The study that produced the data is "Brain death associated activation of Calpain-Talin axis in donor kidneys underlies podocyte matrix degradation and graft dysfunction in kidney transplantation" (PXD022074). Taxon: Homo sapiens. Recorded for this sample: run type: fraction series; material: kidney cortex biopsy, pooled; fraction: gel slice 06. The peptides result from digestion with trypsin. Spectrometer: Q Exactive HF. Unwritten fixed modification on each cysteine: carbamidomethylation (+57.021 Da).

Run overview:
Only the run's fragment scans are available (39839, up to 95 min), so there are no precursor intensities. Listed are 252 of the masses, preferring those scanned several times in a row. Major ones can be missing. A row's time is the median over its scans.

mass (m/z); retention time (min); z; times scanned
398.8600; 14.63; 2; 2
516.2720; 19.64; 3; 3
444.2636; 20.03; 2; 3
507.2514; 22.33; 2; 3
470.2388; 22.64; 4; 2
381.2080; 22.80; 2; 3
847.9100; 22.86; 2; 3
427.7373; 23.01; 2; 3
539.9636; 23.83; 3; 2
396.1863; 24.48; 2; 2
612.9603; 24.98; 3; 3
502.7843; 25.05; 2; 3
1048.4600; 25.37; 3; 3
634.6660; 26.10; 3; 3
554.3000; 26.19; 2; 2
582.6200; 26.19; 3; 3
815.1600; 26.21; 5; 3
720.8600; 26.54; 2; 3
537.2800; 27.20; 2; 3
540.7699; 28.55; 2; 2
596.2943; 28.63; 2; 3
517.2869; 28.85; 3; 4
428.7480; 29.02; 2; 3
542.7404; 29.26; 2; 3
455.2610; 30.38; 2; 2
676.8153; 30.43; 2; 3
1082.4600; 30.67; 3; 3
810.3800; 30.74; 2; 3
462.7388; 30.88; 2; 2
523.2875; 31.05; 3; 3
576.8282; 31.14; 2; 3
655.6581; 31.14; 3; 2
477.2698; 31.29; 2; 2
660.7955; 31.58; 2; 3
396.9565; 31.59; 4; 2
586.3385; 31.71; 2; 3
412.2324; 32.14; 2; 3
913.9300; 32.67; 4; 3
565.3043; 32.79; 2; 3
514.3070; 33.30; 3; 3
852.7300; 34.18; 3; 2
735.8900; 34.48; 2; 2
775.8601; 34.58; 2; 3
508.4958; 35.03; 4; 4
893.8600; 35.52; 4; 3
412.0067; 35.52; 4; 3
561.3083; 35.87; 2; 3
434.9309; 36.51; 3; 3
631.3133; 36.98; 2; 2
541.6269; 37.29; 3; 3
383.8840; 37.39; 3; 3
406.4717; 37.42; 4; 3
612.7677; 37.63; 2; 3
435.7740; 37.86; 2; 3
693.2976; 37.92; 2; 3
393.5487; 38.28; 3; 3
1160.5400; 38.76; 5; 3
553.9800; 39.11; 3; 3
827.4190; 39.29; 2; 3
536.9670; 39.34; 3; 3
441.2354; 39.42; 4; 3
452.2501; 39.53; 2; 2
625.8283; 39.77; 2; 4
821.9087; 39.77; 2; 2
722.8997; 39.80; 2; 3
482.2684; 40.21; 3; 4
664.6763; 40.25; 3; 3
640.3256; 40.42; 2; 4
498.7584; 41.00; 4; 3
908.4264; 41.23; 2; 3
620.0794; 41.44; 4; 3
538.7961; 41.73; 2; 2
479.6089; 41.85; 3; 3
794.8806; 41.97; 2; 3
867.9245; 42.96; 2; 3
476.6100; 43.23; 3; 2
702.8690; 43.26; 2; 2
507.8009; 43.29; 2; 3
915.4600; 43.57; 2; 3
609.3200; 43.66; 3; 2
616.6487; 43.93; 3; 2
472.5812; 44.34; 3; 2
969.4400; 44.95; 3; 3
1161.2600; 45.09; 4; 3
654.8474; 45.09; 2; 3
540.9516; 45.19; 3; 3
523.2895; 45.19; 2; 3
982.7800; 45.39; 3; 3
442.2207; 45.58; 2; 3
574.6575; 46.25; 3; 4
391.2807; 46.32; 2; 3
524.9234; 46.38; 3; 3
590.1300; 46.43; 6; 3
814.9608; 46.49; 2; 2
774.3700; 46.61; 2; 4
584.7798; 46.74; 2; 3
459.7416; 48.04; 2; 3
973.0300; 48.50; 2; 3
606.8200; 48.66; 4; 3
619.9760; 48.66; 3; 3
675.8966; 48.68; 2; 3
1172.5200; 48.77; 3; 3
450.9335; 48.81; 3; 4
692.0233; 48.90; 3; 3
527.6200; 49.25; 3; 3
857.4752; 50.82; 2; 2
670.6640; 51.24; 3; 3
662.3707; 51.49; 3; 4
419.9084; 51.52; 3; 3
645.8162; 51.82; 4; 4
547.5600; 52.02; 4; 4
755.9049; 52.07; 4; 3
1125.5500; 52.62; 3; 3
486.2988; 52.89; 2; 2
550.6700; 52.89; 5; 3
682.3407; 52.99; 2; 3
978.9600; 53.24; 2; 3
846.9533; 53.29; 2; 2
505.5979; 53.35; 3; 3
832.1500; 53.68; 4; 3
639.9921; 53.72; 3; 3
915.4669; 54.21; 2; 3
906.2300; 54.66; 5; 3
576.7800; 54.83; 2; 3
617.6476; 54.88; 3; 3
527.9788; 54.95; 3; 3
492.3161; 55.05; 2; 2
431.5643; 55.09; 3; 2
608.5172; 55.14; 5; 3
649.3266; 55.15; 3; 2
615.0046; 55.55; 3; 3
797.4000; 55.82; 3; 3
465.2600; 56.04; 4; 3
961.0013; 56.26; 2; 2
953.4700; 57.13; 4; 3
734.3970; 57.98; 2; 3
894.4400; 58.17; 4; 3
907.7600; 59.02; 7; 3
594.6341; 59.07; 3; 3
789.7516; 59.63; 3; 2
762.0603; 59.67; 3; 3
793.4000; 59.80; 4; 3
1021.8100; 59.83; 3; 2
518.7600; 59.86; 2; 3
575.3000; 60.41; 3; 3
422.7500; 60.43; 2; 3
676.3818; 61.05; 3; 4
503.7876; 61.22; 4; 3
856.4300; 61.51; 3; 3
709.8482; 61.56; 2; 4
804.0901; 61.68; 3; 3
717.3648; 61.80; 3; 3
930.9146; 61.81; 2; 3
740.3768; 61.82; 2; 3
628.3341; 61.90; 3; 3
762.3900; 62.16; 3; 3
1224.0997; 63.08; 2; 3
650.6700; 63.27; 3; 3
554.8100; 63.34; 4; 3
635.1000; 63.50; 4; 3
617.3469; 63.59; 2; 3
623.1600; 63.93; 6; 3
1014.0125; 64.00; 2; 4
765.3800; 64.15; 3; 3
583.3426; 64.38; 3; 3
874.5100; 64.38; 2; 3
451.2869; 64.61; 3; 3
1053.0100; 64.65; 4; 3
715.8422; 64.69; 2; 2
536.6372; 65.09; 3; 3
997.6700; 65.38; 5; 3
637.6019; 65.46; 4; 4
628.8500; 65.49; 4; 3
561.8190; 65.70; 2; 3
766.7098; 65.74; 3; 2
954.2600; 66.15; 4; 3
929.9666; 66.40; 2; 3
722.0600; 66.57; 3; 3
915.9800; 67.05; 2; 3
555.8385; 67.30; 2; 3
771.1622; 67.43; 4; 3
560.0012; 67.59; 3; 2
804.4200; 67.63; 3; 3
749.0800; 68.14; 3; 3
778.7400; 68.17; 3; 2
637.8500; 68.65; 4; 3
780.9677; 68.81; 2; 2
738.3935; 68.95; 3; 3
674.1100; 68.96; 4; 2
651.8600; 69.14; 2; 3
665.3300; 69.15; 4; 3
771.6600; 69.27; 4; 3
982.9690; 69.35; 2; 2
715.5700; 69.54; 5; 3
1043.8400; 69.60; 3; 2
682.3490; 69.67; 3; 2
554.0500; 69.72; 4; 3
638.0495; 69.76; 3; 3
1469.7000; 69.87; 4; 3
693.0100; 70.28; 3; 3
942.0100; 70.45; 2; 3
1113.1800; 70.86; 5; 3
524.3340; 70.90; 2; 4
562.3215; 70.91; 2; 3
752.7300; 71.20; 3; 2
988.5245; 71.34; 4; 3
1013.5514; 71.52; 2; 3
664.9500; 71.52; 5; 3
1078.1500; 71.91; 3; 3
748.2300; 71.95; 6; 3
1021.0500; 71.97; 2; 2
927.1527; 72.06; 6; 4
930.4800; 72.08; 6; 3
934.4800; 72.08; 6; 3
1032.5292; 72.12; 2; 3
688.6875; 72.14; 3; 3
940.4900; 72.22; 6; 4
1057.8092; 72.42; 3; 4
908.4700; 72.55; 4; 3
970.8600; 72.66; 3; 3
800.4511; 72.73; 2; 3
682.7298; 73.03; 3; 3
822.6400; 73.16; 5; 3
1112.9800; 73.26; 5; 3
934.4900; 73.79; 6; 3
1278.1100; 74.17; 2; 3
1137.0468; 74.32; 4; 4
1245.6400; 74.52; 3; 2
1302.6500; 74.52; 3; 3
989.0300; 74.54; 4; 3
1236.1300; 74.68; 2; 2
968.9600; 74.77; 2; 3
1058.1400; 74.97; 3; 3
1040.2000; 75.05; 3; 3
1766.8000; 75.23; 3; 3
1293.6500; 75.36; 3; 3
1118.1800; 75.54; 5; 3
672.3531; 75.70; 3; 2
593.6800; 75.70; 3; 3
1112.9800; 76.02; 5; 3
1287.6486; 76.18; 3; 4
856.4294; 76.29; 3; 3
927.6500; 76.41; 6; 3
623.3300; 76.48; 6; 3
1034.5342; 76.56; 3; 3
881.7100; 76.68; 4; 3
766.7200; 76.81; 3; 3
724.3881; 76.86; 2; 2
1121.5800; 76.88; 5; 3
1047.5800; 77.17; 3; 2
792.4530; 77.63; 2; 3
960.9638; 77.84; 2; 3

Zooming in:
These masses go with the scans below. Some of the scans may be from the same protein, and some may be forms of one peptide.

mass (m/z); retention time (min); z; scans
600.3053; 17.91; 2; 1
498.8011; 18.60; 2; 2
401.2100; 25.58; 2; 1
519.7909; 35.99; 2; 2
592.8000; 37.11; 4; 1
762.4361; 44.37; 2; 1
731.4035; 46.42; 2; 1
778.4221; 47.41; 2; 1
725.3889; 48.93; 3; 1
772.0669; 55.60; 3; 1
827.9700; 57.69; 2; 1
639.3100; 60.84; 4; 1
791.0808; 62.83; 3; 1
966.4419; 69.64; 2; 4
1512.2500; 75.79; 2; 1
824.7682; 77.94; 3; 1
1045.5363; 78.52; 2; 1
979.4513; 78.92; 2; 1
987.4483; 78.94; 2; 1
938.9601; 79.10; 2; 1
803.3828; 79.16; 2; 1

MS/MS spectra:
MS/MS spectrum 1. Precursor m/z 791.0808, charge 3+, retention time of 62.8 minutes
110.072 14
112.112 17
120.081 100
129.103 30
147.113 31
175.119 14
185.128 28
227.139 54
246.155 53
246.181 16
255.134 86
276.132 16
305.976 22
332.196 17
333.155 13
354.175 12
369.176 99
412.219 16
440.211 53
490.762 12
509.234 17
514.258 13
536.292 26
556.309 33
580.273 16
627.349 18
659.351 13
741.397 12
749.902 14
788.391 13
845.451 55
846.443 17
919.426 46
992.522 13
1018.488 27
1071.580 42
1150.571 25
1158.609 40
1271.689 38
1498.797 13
Identified fragments:
110.07 → imm. H
112.11 → a1
120.08 → imm. F
129.10 → y1-18
147.11 → y1
227.14 → a2
246.18 → y2
255.13 → b2
276.13 → internal FQ
333.16 → internal FQG
369.18 → b3
412.22 → a4
440.21 → b4
509.23 → b5-18
536.29 → y9^2
580.27 → b6-18
627.35 → y11-18^2
741.40 → y14-17^2
749.90 → y14^2
1071.58 → y9
1158.61 → y10
1271.69 → y11
1498.80 → y14
Sequences that fit: {"[Delta:H(2)C(2)]-LDNASAFQGAVISPHYDSLLVK": 0.40, "none of these": 0.60}
Protein: Pyruvate carboxylase, mitochondrial (PC, P11498), if the peptide is right

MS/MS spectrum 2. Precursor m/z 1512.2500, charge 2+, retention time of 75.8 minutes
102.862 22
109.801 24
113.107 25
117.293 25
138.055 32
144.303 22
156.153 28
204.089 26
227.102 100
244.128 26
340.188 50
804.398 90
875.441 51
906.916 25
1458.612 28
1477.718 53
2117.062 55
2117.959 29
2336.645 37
Identified fragments:
340.19 → internal PEI
804.40 → y7
875.44 → y8
1477.72 → y13
2117.06 → y20
Sequences that fit: {"GFPEISFQPSSAVVVTWESVAPYQGPSR at M+1": 0.55, "none of these": 0.45}
Protein: Nidogen-1 (NID1, P14543), if the peptide is right

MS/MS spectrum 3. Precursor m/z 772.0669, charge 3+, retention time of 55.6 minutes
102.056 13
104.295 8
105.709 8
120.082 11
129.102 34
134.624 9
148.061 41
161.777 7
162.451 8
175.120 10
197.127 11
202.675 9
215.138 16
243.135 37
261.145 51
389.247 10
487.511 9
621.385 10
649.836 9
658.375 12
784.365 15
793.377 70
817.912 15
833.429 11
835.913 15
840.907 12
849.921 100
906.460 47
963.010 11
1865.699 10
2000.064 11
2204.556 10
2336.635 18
Identified fragments:
102.06 → imm. E
148.06 → y1
197.13 → internal TL-18
215.14 → internal TL
243.14 → y2-18
261.15 → y2
649.84 → b11^2
784.37 → b14-18^2
793.38 → b14^2
840.91 → b15-18^2
849.92 → b15^2
906.46 → b16^2
963.01 → b17^2
Sequences that fit: {"KVHVTKDM[Oxidation]TLEGDDLILEIE": 0.90}
Protein: Pyruvate carboxylase, mitochondrial (PC, P11498)

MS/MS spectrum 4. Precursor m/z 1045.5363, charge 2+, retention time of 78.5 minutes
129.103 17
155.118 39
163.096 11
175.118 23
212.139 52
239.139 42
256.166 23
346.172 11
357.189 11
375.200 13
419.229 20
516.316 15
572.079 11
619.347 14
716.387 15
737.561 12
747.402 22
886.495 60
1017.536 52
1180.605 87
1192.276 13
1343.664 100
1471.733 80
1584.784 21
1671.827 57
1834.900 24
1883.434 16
Identified fragments:
175.12 → y1
239.14 → b2-17
256.17 → b2
419.23 → b3
516.32 → y4
619.35 → b5
716.39 → y6
747.40 → b6
886.50 → y8
1017.54 → y9
1180.61 → y10
1343.66 → y11
1471.73 → y12
1584.78 → y13
1671.83 → y14
1834.90 → y15
Sequences that fit: {"[Delta:H(2)C(2)]-TKYSLQYYMGLAEELVR": 0.85, "none of these": 0.15}
Protein: Pyruvate carboxylase, mitochondrial (PC, P11498)

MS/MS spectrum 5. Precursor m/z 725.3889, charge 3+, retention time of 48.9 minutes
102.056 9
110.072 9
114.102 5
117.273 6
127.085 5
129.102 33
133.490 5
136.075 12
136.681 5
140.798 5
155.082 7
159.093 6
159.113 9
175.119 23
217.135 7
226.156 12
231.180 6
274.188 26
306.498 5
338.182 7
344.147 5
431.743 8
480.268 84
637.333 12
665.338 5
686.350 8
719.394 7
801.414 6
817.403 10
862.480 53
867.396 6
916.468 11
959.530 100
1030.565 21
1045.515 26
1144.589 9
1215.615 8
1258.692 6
Identified fragments:
102.06 → imm. E
136.08 → imm. Y
175.12 → y1
226.16 → b2
274.19 → y2
344.15 → internal EDV
431.74 → y7^2
480.27 → y8^2
637.33 → y5
686.35 → internal PPKAYE
719.39 → prec-18^3
801.41 → y14^2
817.40 → b7
862.48 → y7
916.47 → b8
959.53 → y8
1030.57 → y9
1045.52 → b9
1144.59 → b10
1215.62 → b11
1258.69 → y11
Sequences that fit: {"KPFSIEDVEVAPPKAYEVR": 0.99}
Protein: All-trans-retinol dehydrogenase [NAD(+)] ADH1B (ADH1B, P00325)

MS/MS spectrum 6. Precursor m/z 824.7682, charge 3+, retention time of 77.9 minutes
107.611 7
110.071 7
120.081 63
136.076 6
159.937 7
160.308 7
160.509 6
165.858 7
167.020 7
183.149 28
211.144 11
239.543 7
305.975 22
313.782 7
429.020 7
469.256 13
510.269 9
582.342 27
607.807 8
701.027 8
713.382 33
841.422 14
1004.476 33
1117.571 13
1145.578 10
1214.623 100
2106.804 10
Identified fragments:
110.07 → imm. H
120.08 → imm. F
136.08 → imm. Y
183.15 → internal IP-28
211.14 → internal IP
469.26 → b4
510.27 → y4
582.34 → b5
607.81 → y10^2
713.38 → b6
841.42 → y7
1004.48 → y8
1117.57 → y9
1145.58 → b10
1214.62 → y10
Sequences that fit: {"FLHAIMPSTFIPLYTMVTFSR": 0.90}
Protein: Kynurenine 3-monooxygenase (KMO, O15229)

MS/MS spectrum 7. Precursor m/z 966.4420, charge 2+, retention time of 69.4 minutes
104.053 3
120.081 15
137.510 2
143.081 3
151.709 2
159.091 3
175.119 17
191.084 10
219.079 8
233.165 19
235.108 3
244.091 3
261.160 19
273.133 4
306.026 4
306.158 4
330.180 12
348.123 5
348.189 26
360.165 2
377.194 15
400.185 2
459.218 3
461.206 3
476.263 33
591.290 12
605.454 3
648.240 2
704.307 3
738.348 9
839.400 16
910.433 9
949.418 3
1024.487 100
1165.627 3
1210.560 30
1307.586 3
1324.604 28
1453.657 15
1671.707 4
Identified fragments:
104.05 → imm. M
120.08 → imm. F
159.09 → imm. W
175.12 → y1
191.08 → internal SM-28
219.08 → internal SM
233.17 → a2
235.11 → internal FS
244.09 → internal EN
261.16 → b2
306.16 → y2
330.18 → b3-18
348.12 → internal SME
348.19 → b3
360.17 → y3-17
377.19 → y3
476.26 → y4
591.29 → y5
704.31 → b6-18
738.35 → y6
839.40 → y7
910.43 → y8
1024.49 → y10
1210.56 → y11
1307.59 → y12-17
1324.60 → y12
1453.66 → y13
1671.71 → y15
Sequences that fit: {"LFSMENWGGATFDVAMR": 0.99}
Protein: Pyruvate carboxylase, mitochondrial (PC, P11498)

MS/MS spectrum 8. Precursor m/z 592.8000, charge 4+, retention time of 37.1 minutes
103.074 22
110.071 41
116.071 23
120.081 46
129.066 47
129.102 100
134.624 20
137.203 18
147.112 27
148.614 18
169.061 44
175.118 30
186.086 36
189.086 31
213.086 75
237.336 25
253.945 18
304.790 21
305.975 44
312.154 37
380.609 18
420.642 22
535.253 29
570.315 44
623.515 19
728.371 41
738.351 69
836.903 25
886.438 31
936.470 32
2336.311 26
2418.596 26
Identified fragments: none
Sequences that fit: no peptide assigned

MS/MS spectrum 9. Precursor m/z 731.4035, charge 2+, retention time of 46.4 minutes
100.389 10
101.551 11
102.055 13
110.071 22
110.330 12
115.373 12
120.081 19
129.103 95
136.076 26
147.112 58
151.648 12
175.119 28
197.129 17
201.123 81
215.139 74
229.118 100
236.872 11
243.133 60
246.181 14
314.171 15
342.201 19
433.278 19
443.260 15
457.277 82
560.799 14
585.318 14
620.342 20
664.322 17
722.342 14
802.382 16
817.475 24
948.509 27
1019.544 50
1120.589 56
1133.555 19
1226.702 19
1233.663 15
Identified fragments:
102.06 → imm. E
129.10 → y1-18
136.08 → imm. Y
147.11 → y1
197.13 → internal LT-18
201.12 → a2
215.14 → internal LT
229.12 → b2
246.18 → y2
342.20 → b3
457.28 → y4
560.80 → y10^2
585.32 → b6
620.34 → y5
948.51 → y8
1019.54 → y9
1120.59 → y10
1233.66 → y11
Sequences that fit: {"DLLTAAEKYPNVK": 0.99}
Protein: Kynurenine 3-monooxygenase (KMO, O15229)

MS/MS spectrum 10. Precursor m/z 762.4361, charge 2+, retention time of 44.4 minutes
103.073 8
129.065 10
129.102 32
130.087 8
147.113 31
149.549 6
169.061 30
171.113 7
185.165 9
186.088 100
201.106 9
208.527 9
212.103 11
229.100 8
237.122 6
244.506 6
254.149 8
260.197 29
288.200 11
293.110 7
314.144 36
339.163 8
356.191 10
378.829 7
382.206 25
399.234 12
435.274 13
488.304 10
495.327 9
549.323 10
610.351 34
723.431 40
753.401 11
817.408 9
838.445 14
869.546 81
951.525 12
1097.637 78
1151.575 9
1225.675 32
Identified fragments:
129.07 → internal GA
129.10 → y1-18
130.09 → y1-17
147.11 → y1
169.06 → b2-17
171.11 → internal IG
186.09 → b2
201.11 → internal PM-28
229.10 → internal PM
260.20 → y2
339.16 → b4-17
356.19 → b4
435.27 → y8^2
488.30 → y4
495.33 → internal PGKVI
549.32 → y10^2
610.35 → internal PGKVID
869.55 → y8
1097.64 → y10
1225.68 → y12
Sequences that fit: {"GQIGAPMPGKVIDIK": 0.99}
Protein: Pyruvate carboxylase, mitochondrial (PC, P11498)

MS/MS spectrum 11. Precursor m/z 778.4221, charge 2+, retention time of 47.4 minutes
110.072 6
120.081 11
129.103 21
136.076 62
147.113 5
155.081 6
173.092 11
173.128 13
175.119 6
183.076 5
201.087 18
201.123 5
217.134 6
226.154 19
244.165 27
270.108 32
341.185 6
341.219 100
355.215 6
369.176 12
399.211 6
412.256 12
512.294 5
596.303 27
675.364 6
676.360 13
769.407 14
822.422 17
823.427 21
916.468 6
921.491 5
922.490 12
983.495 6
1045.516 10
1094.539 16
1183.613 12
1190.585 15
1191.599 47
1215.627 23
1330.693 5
Relative to scan 5, this peptide measures about 618.32 Da lighter. Shared peaks include scan 5's b2, b8, b9 and b11. Moved by the same mass: that scan's y7 to 244.17 (y2 here), y8 to 341.22 (y3 here), y9 to 412.26 (y4 here).
Identified fragments:
120.08 → imm. F
129.10 → y1-18
147.11 → y1
226.15 → b2
244.17 → y2
341.22 → y3
355.22 → b3-18
412.26 → y4
769.41 → prec-18^2
916.47 → b8
983.50 → y9
1045.52 → b9
1183.61 → y11
1215.63 → b11
1330.69 → y12
Sequences that fit: {"KPFSIEDVEVAPPK": 0.99}
Protein: All-trans-retinol dehydrogenase [NAD(+)] ADH1B (ADH1B, P00325)

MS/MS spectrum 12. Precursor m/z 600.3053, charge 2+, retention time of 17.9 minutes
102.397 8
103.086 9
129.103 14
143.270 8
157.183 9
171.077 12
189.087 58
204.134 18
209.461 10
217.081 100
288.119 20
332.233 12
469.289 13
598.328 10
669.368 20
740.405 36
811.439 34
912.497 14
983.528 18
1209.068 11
Identified fragments:
129.10 → y1-18
189.09 → a2
204.13 → y2
217.08 → b2
288.12 → b3
332.23 → y3
469.29 → y4
598.33 → y5
669.37 → y6
740.41 → y7
811.44 → y8
912.50 → y9
983.53 → y10
Sequences that fit: {"SEATAAAEHKGK": 0.99}
Protein: Phosphoenolpyruvate carboxykinase, cytosolic [GTP] (PCK1, P35558)

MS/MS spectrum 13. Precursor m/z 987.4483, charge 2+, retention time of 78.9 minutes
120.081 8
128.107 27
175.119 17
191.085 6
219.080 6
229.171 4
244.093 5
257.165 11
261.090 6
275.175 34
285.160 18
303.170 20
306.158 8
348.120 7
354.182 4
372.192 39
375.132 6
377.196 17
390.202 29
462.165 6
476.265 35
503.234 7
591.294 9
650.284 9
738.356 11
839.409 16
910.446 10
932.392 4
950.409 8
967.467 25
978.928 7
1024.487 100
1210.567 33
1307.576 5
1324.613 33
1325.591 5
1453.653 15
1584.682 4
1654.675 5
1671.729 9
Compared with scan 7, the neutral mass is about 42.01 Da heavier. Shared peaks include scan 7's y6, y7, y8, y10, y11, y12, y13 and y15. Shifted by that mass: that scan's b2 to 303.17, b3 to 390.20.
Identified fragments:
120.08 → imm. F
128.11 → a1
175.12 → y1
191.09 → internal SM-28
219.08 → internal SM
244.09 → internal EN
261.09 → internal ME
275.18 → a2
285.16 → b2-18
303.17 → b2
306.16 → y2
348.12 → internal SME
372.19 → b3-18
375.13 → internal MEN
377.20 → y3
390.20 → b3
462.17 → internal SMEN
476.27 → y4
503.23 → b4-18
591.29 → y5
650.28 → b5
738.36 → y6
839.41 → y7
910.45 → y8
932.39 → b7-18
950.41 → b7
967.47 → y9
978.93 → prec-17^2
1024.49 → y10
1210.57 → y11
1307.58 → y12-17
1324.61 → y12
1453.65 → y13
1584.68 → y14
1671.73 → y15
Sequences that fit: {"[Acetyl]-LFSMENWGGATFDVAMR": 0.80, "none of these": 0.20}
Protein: Pyruvate carboxylase, mitochondrial (PC, P11498), if the peptide is right

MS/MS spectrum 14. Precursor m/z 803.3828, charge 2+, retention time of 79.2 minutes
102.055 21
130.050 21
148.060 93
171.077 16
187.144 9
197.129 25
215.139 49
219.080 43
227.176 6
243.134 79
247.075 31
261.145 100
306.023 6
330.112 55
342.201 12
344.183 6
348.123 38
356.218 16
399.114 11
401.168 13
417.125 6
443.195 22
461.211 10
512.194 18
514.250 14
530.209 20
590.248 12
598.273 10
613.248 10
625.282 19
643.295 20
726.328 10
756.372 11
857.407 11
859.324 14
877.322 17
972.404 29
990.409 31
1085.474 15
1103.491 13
Identified fragments:
102.06 → imm. E
130.05 → y1-18
148.06 → y1
187.14 → internal TL-28
197.13 → internal TL-18
215.14 → internal TL
219.08 → a2
227.18 → internal LI
243.13 → y2-18
247.08 → b2
261.15 → y2
330.11 → b3-18
342.20 → internal DLI
344.18 → internal TLE
348.12 → b3
356.22 → internal ILE
401.17 → internal GDDL
417.13 → internal EGDD
443.20 → b4-18
461.21 → b4
590.25 → b5
859.32 → b8-18
877.32 → b8
972.40 → b9-18
990.41 → b9
1085.47 → b10-18
1103.49 → b10
Sequences that fit: {"DMTLEGDDLILEIE": 0.99}
Protein: Pyruvate carboxylase, mitochondrial (PC, P11498)

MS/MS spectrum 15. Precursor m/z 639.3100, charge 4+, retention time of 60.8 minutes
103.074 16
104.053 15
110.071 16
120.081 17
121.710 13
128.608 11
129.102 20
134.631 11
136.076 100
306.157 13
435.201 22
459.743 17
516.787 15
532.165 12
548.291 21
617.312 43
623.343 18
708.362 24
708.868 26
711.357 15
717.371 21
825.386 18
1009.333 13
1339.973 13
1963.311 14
Identified fragments:
104.05 → imm. M
110.07 → imm. H
136.08 → imm. Y
306.16 → y2
435.20 → y3
459.74 → b8^2
548.29 → y4
617.31 → b11^2
708.36 → b13-18^2
708.87 → b13-17^2
711.36 → y5
717.37 → b13^2
825.39 → y6
Sequences that fit: {"LRIPDDHAISDLSMYNYIEMR at M+2": 0.85, "none of these": 0.15}
Protein: Kynurenine 3-monooxygenase (KMO, O15229)

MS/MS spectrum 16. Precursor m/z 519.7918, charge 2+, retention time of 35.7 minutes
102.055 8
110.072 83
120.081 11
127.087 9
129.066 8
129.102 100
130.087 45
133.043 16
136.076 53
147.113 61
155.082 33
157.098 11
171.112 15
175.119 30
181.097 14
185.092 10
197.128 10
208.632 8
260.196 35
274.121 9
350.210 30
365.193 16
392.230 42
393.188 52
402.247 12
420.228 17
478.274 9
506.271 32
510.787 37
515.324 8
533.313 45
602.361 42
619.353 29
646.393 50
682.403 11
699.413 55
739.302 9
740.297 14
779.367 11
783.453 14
Identified fragments:
110.07 → imm. H
127.09 → a2
129.10 → y1-18
130.09 → y1-17
133.04 → imm. C(cam)
147.11 → y1
155.08 → b2
260.20 → y2
274.12 → internal LC
365.19 → a4
392.23 → y6^2
393.19 → b4
420.23 → y3
478.27 → a5
506.27 → b5
510.79 → prec-18^2
533.31 → y4
619.35 → b6
646.39 → y5
783.45 → y6
Sequences that fit: {"[Delta:H(2)C(2)]-AGTHILCIK": 0.85, "none of these": 0.15}
Protein: Pyruvate carboxylase, mitochondrial (PC, P11498)

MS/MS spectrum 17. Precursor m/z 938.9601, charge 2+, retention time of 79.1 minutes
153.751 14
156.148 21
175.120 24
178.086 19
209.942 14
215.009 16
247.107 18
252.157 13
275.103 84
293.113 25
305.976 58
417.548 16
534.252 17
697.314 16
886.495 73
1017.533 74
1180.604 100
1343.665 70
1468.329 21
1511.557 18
Identified fragments:
175.12 → y1
178.09 → a1
275.10 → b2-18
293.11 → b2
534.25 → b4
697.31 → b5
886.50 → y8
1017.53 → y9
1180.60 → y10
1343.67 → y11
Sequences that fit: {"[Acetyl]-YSLQYYMGLAEELVR": 0.40, "none of these": 0.60}
Protein: Pyruvate carboxylase, mitochondrial (PC, P11498), if the peptide is right

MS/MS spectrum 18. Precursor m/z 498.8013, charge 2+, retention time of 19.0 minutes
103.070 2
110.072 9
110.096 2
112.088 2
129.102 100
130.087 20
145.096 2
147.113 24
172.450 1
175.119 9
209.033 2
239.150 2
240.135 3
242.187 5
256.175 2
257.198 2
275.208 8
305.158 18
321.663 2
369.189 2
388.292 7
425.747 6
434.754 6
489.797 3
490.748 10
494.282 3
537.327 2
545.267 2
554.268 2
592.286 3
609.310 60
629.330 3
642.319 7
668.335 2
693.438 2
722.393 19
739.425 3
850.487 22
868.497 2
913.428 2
Identified fragments:
110.07 → imm. H
112.09 → imm. R-17
129.10 → y1-18
130.09 → y1-17
147.11 → y1
239.15 → b2-17
242.19 → internal LK
256.18 → b2
257.20 → y2-18
275.21 → y2
305.16 → b5^2
388.29 → y3
425.75 → b7^2
489.80 → prec-18^2
494.28 → b4
592.29 → b5-17
609.31 → b5
722.39 → b6
850.49 → b7
Sequences that fit: {"VRTHDLKK": 0.99}
Protein: Pyruvate carboxylase, mitochondrial (PC, P11498)

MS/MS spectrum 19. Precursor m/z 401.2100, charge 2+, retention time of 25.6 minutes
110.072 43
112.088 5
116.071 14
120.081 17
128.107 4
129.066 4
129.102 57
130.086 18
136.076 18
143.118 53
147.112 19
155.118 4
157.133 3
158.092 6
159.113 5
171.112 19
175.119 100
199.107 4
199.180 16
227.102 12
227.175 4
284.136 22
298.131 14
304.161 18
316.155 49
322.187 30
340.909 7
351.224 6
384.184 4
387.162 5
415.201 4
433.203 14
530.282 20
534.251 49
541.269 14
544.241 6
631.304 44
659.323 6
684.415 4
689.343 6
Identified fragments:
112.09 → imm. R-17
143.12 → a2
158.09 → y1-17
171.11 → b2
175.12 → y1
199.11 → internal PT
304.16 → y2
316.16 → y5^2
433.20 → y3
534.25 → y4
631.30 → y5
Sequences that fit: {"GLPTEER": 0.99}
Protein: PDZ domain-containing protein 8 (PDZD8, Q8NEN9)

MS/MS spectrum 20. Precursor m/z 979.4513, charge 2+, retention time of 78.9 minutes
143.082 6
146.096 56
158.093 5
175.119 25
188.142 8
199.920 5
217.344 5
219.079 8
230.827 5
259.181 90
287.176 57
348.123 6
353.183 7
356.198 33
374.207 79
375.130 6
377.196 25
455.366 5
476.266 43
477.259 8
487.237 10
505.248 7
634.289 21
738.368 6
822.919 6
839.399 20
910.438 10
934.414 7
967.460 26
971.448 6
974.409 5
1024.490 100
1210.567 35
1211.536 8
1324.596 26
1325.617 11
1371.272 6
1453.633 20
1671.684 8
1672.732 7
Compared with scan 7, the neutral mass is about 26.02 Da heavier. The peaks in common include that scan's y3, y4, y7, y8, y10, y11, y12 and y13. Moved by the same mass: scan 7's b2 to 287.18, b3 to 374.21.
Identified fragments:
158.09 → y1-17
175.12 → y1
219.08 → internal SM
259.18 → a2
287.18 → b2
348.12 → internal SME
356.20 → b3-18
374.21 → b3
375.13 → internal MEN
377.20 → y3
476.27 → y4
487.24 → b4-18
505.25 → b4
634.29 → b5
738.37 → y6
839.40 → y7
910.44 → y8
934.41 → b7
967.46 → y9
974.41 → b8-17
1024.49 → y10
1210.57 → y11
1324.60 → y12
1453.63 → y13
Sequences that fit: {"[Delta:H(2)C(2)]-LFSMENWGGATFDVAMR": 0.85, "none of these": 0.15}
Protein: Pyruvate carboxylase, mitochondrial (PC, P11498)

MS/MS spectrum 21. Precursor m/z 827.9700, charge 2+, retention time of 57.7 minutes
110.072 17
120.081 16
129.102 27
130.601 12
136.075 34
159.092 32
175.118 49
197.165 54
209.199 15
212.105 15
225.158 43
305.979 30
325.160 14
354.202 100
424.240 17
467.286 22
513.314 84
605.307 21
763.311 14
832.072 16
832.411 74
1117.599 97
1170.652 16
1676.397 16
Identified fragments:
110.07 → imm. H
175.12 → y1
197.17 → a2
225.16 → b2
354.20 → b3
467.29 → b4
513.31 → y4
605.31 → internal PAAHLD
1117.60 → y10
1170.65 → y11-18
Sequences that fit: {"[Delta:H(2)C(2)]-VVEIAPAAHLDPQLR": 0.35, "none of these": 0.65}
Protein: Pyruvate carboxylase, mitochondrial (PC, P11498), if the peptide is right

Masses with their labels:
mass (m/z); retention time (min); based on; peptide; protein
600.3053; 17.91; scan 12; SEATAAAEHKGK; PCK1
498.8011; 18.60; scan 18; VRTHDLKK; PC
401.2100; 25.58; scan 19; GLPTEER; PDZD8
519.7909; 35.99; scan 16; [Delta:H(2)C(2)]-AGTHILCIK; PC
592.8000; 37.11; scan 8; unlabelled; -
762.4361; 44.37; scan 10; GQIGAPMPGKVIDIK; PC
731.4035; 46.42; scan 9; DLLTAAEKYPNVK; KMO
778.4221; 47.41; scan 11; KPFSIEDVEVAPPK; ADH1B
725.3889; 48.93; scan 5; KPFSIEDVEVAPPKAYEVR; ADH1B
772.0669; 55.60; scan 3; KVHVTKDM[Oxidation]TLEGDDLILEIE; PC
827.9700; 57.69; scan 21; [Delta:H(2)C(2)]-VVEIAPAAHLDPQLR (only a guess); PC, if the peptide is right
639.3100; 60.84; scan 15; LRIPDDHAISDLSMYNYIEMR at M+2; KMO
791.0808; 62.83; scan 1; [Delta:H(2)C(2)]-LDNASAFQGAVISPHYDSLLVK (only a guess); PC, if the peptide is right
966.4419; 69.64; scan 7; LFSMENWGGATFDVAMR; PC
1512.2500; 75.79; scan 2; GFPEISFQPSSAVVVTWESVAPYQGPSR at M+1 (uncertain); NID1, if the peptide is right
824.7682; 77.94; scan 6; FLHAIMPSTFIPLYTMVTFSR; KMO
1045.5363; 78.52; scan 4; [Delta:H(2)C(2)]-TKYSLQYYMGLAEELVR; PC
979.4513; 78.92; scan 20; [Delta:H(2)C(2)]-LFSMENWGGATFDVAMR; PC
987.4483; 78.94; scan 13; [Acetyl]-LFSMENWGGATFDVAMR (uncertain); PC, if the peptide is right
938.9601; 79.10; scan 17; [Acetyl]-YSLQYYMGLAEELVR (only a guess); PC, if the peptide is right
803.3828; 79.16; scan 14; DMTLEGDDLILEIE; PC

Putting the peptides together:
- Scans 3, 4, 7, 10, 14, 16, 18 and 20: 7 peptides of Pyruvate carboxylase, mitochondrial (PC, P11498). These scans cover residues 582-589, 601-617, 716-741, 1110-1124 and 1159-1178 of its 1178 residues. Scans 1, 13, 17 and 21 may belong here too.
- Scans 5 and 11: 2 peptides of All-trans-retinol dehydrogenase [NAD(+)] ADH1B (ADH1B, P00325). These scans cover residues 20-38 of its 375 residues.
- Scans 6, 9 and 15: 3 peptides of Kynurenine 3-monooxygenase (KMO, O15229). These scans cover residues 117-129, 348-368 and 385-405 of its 486 residues.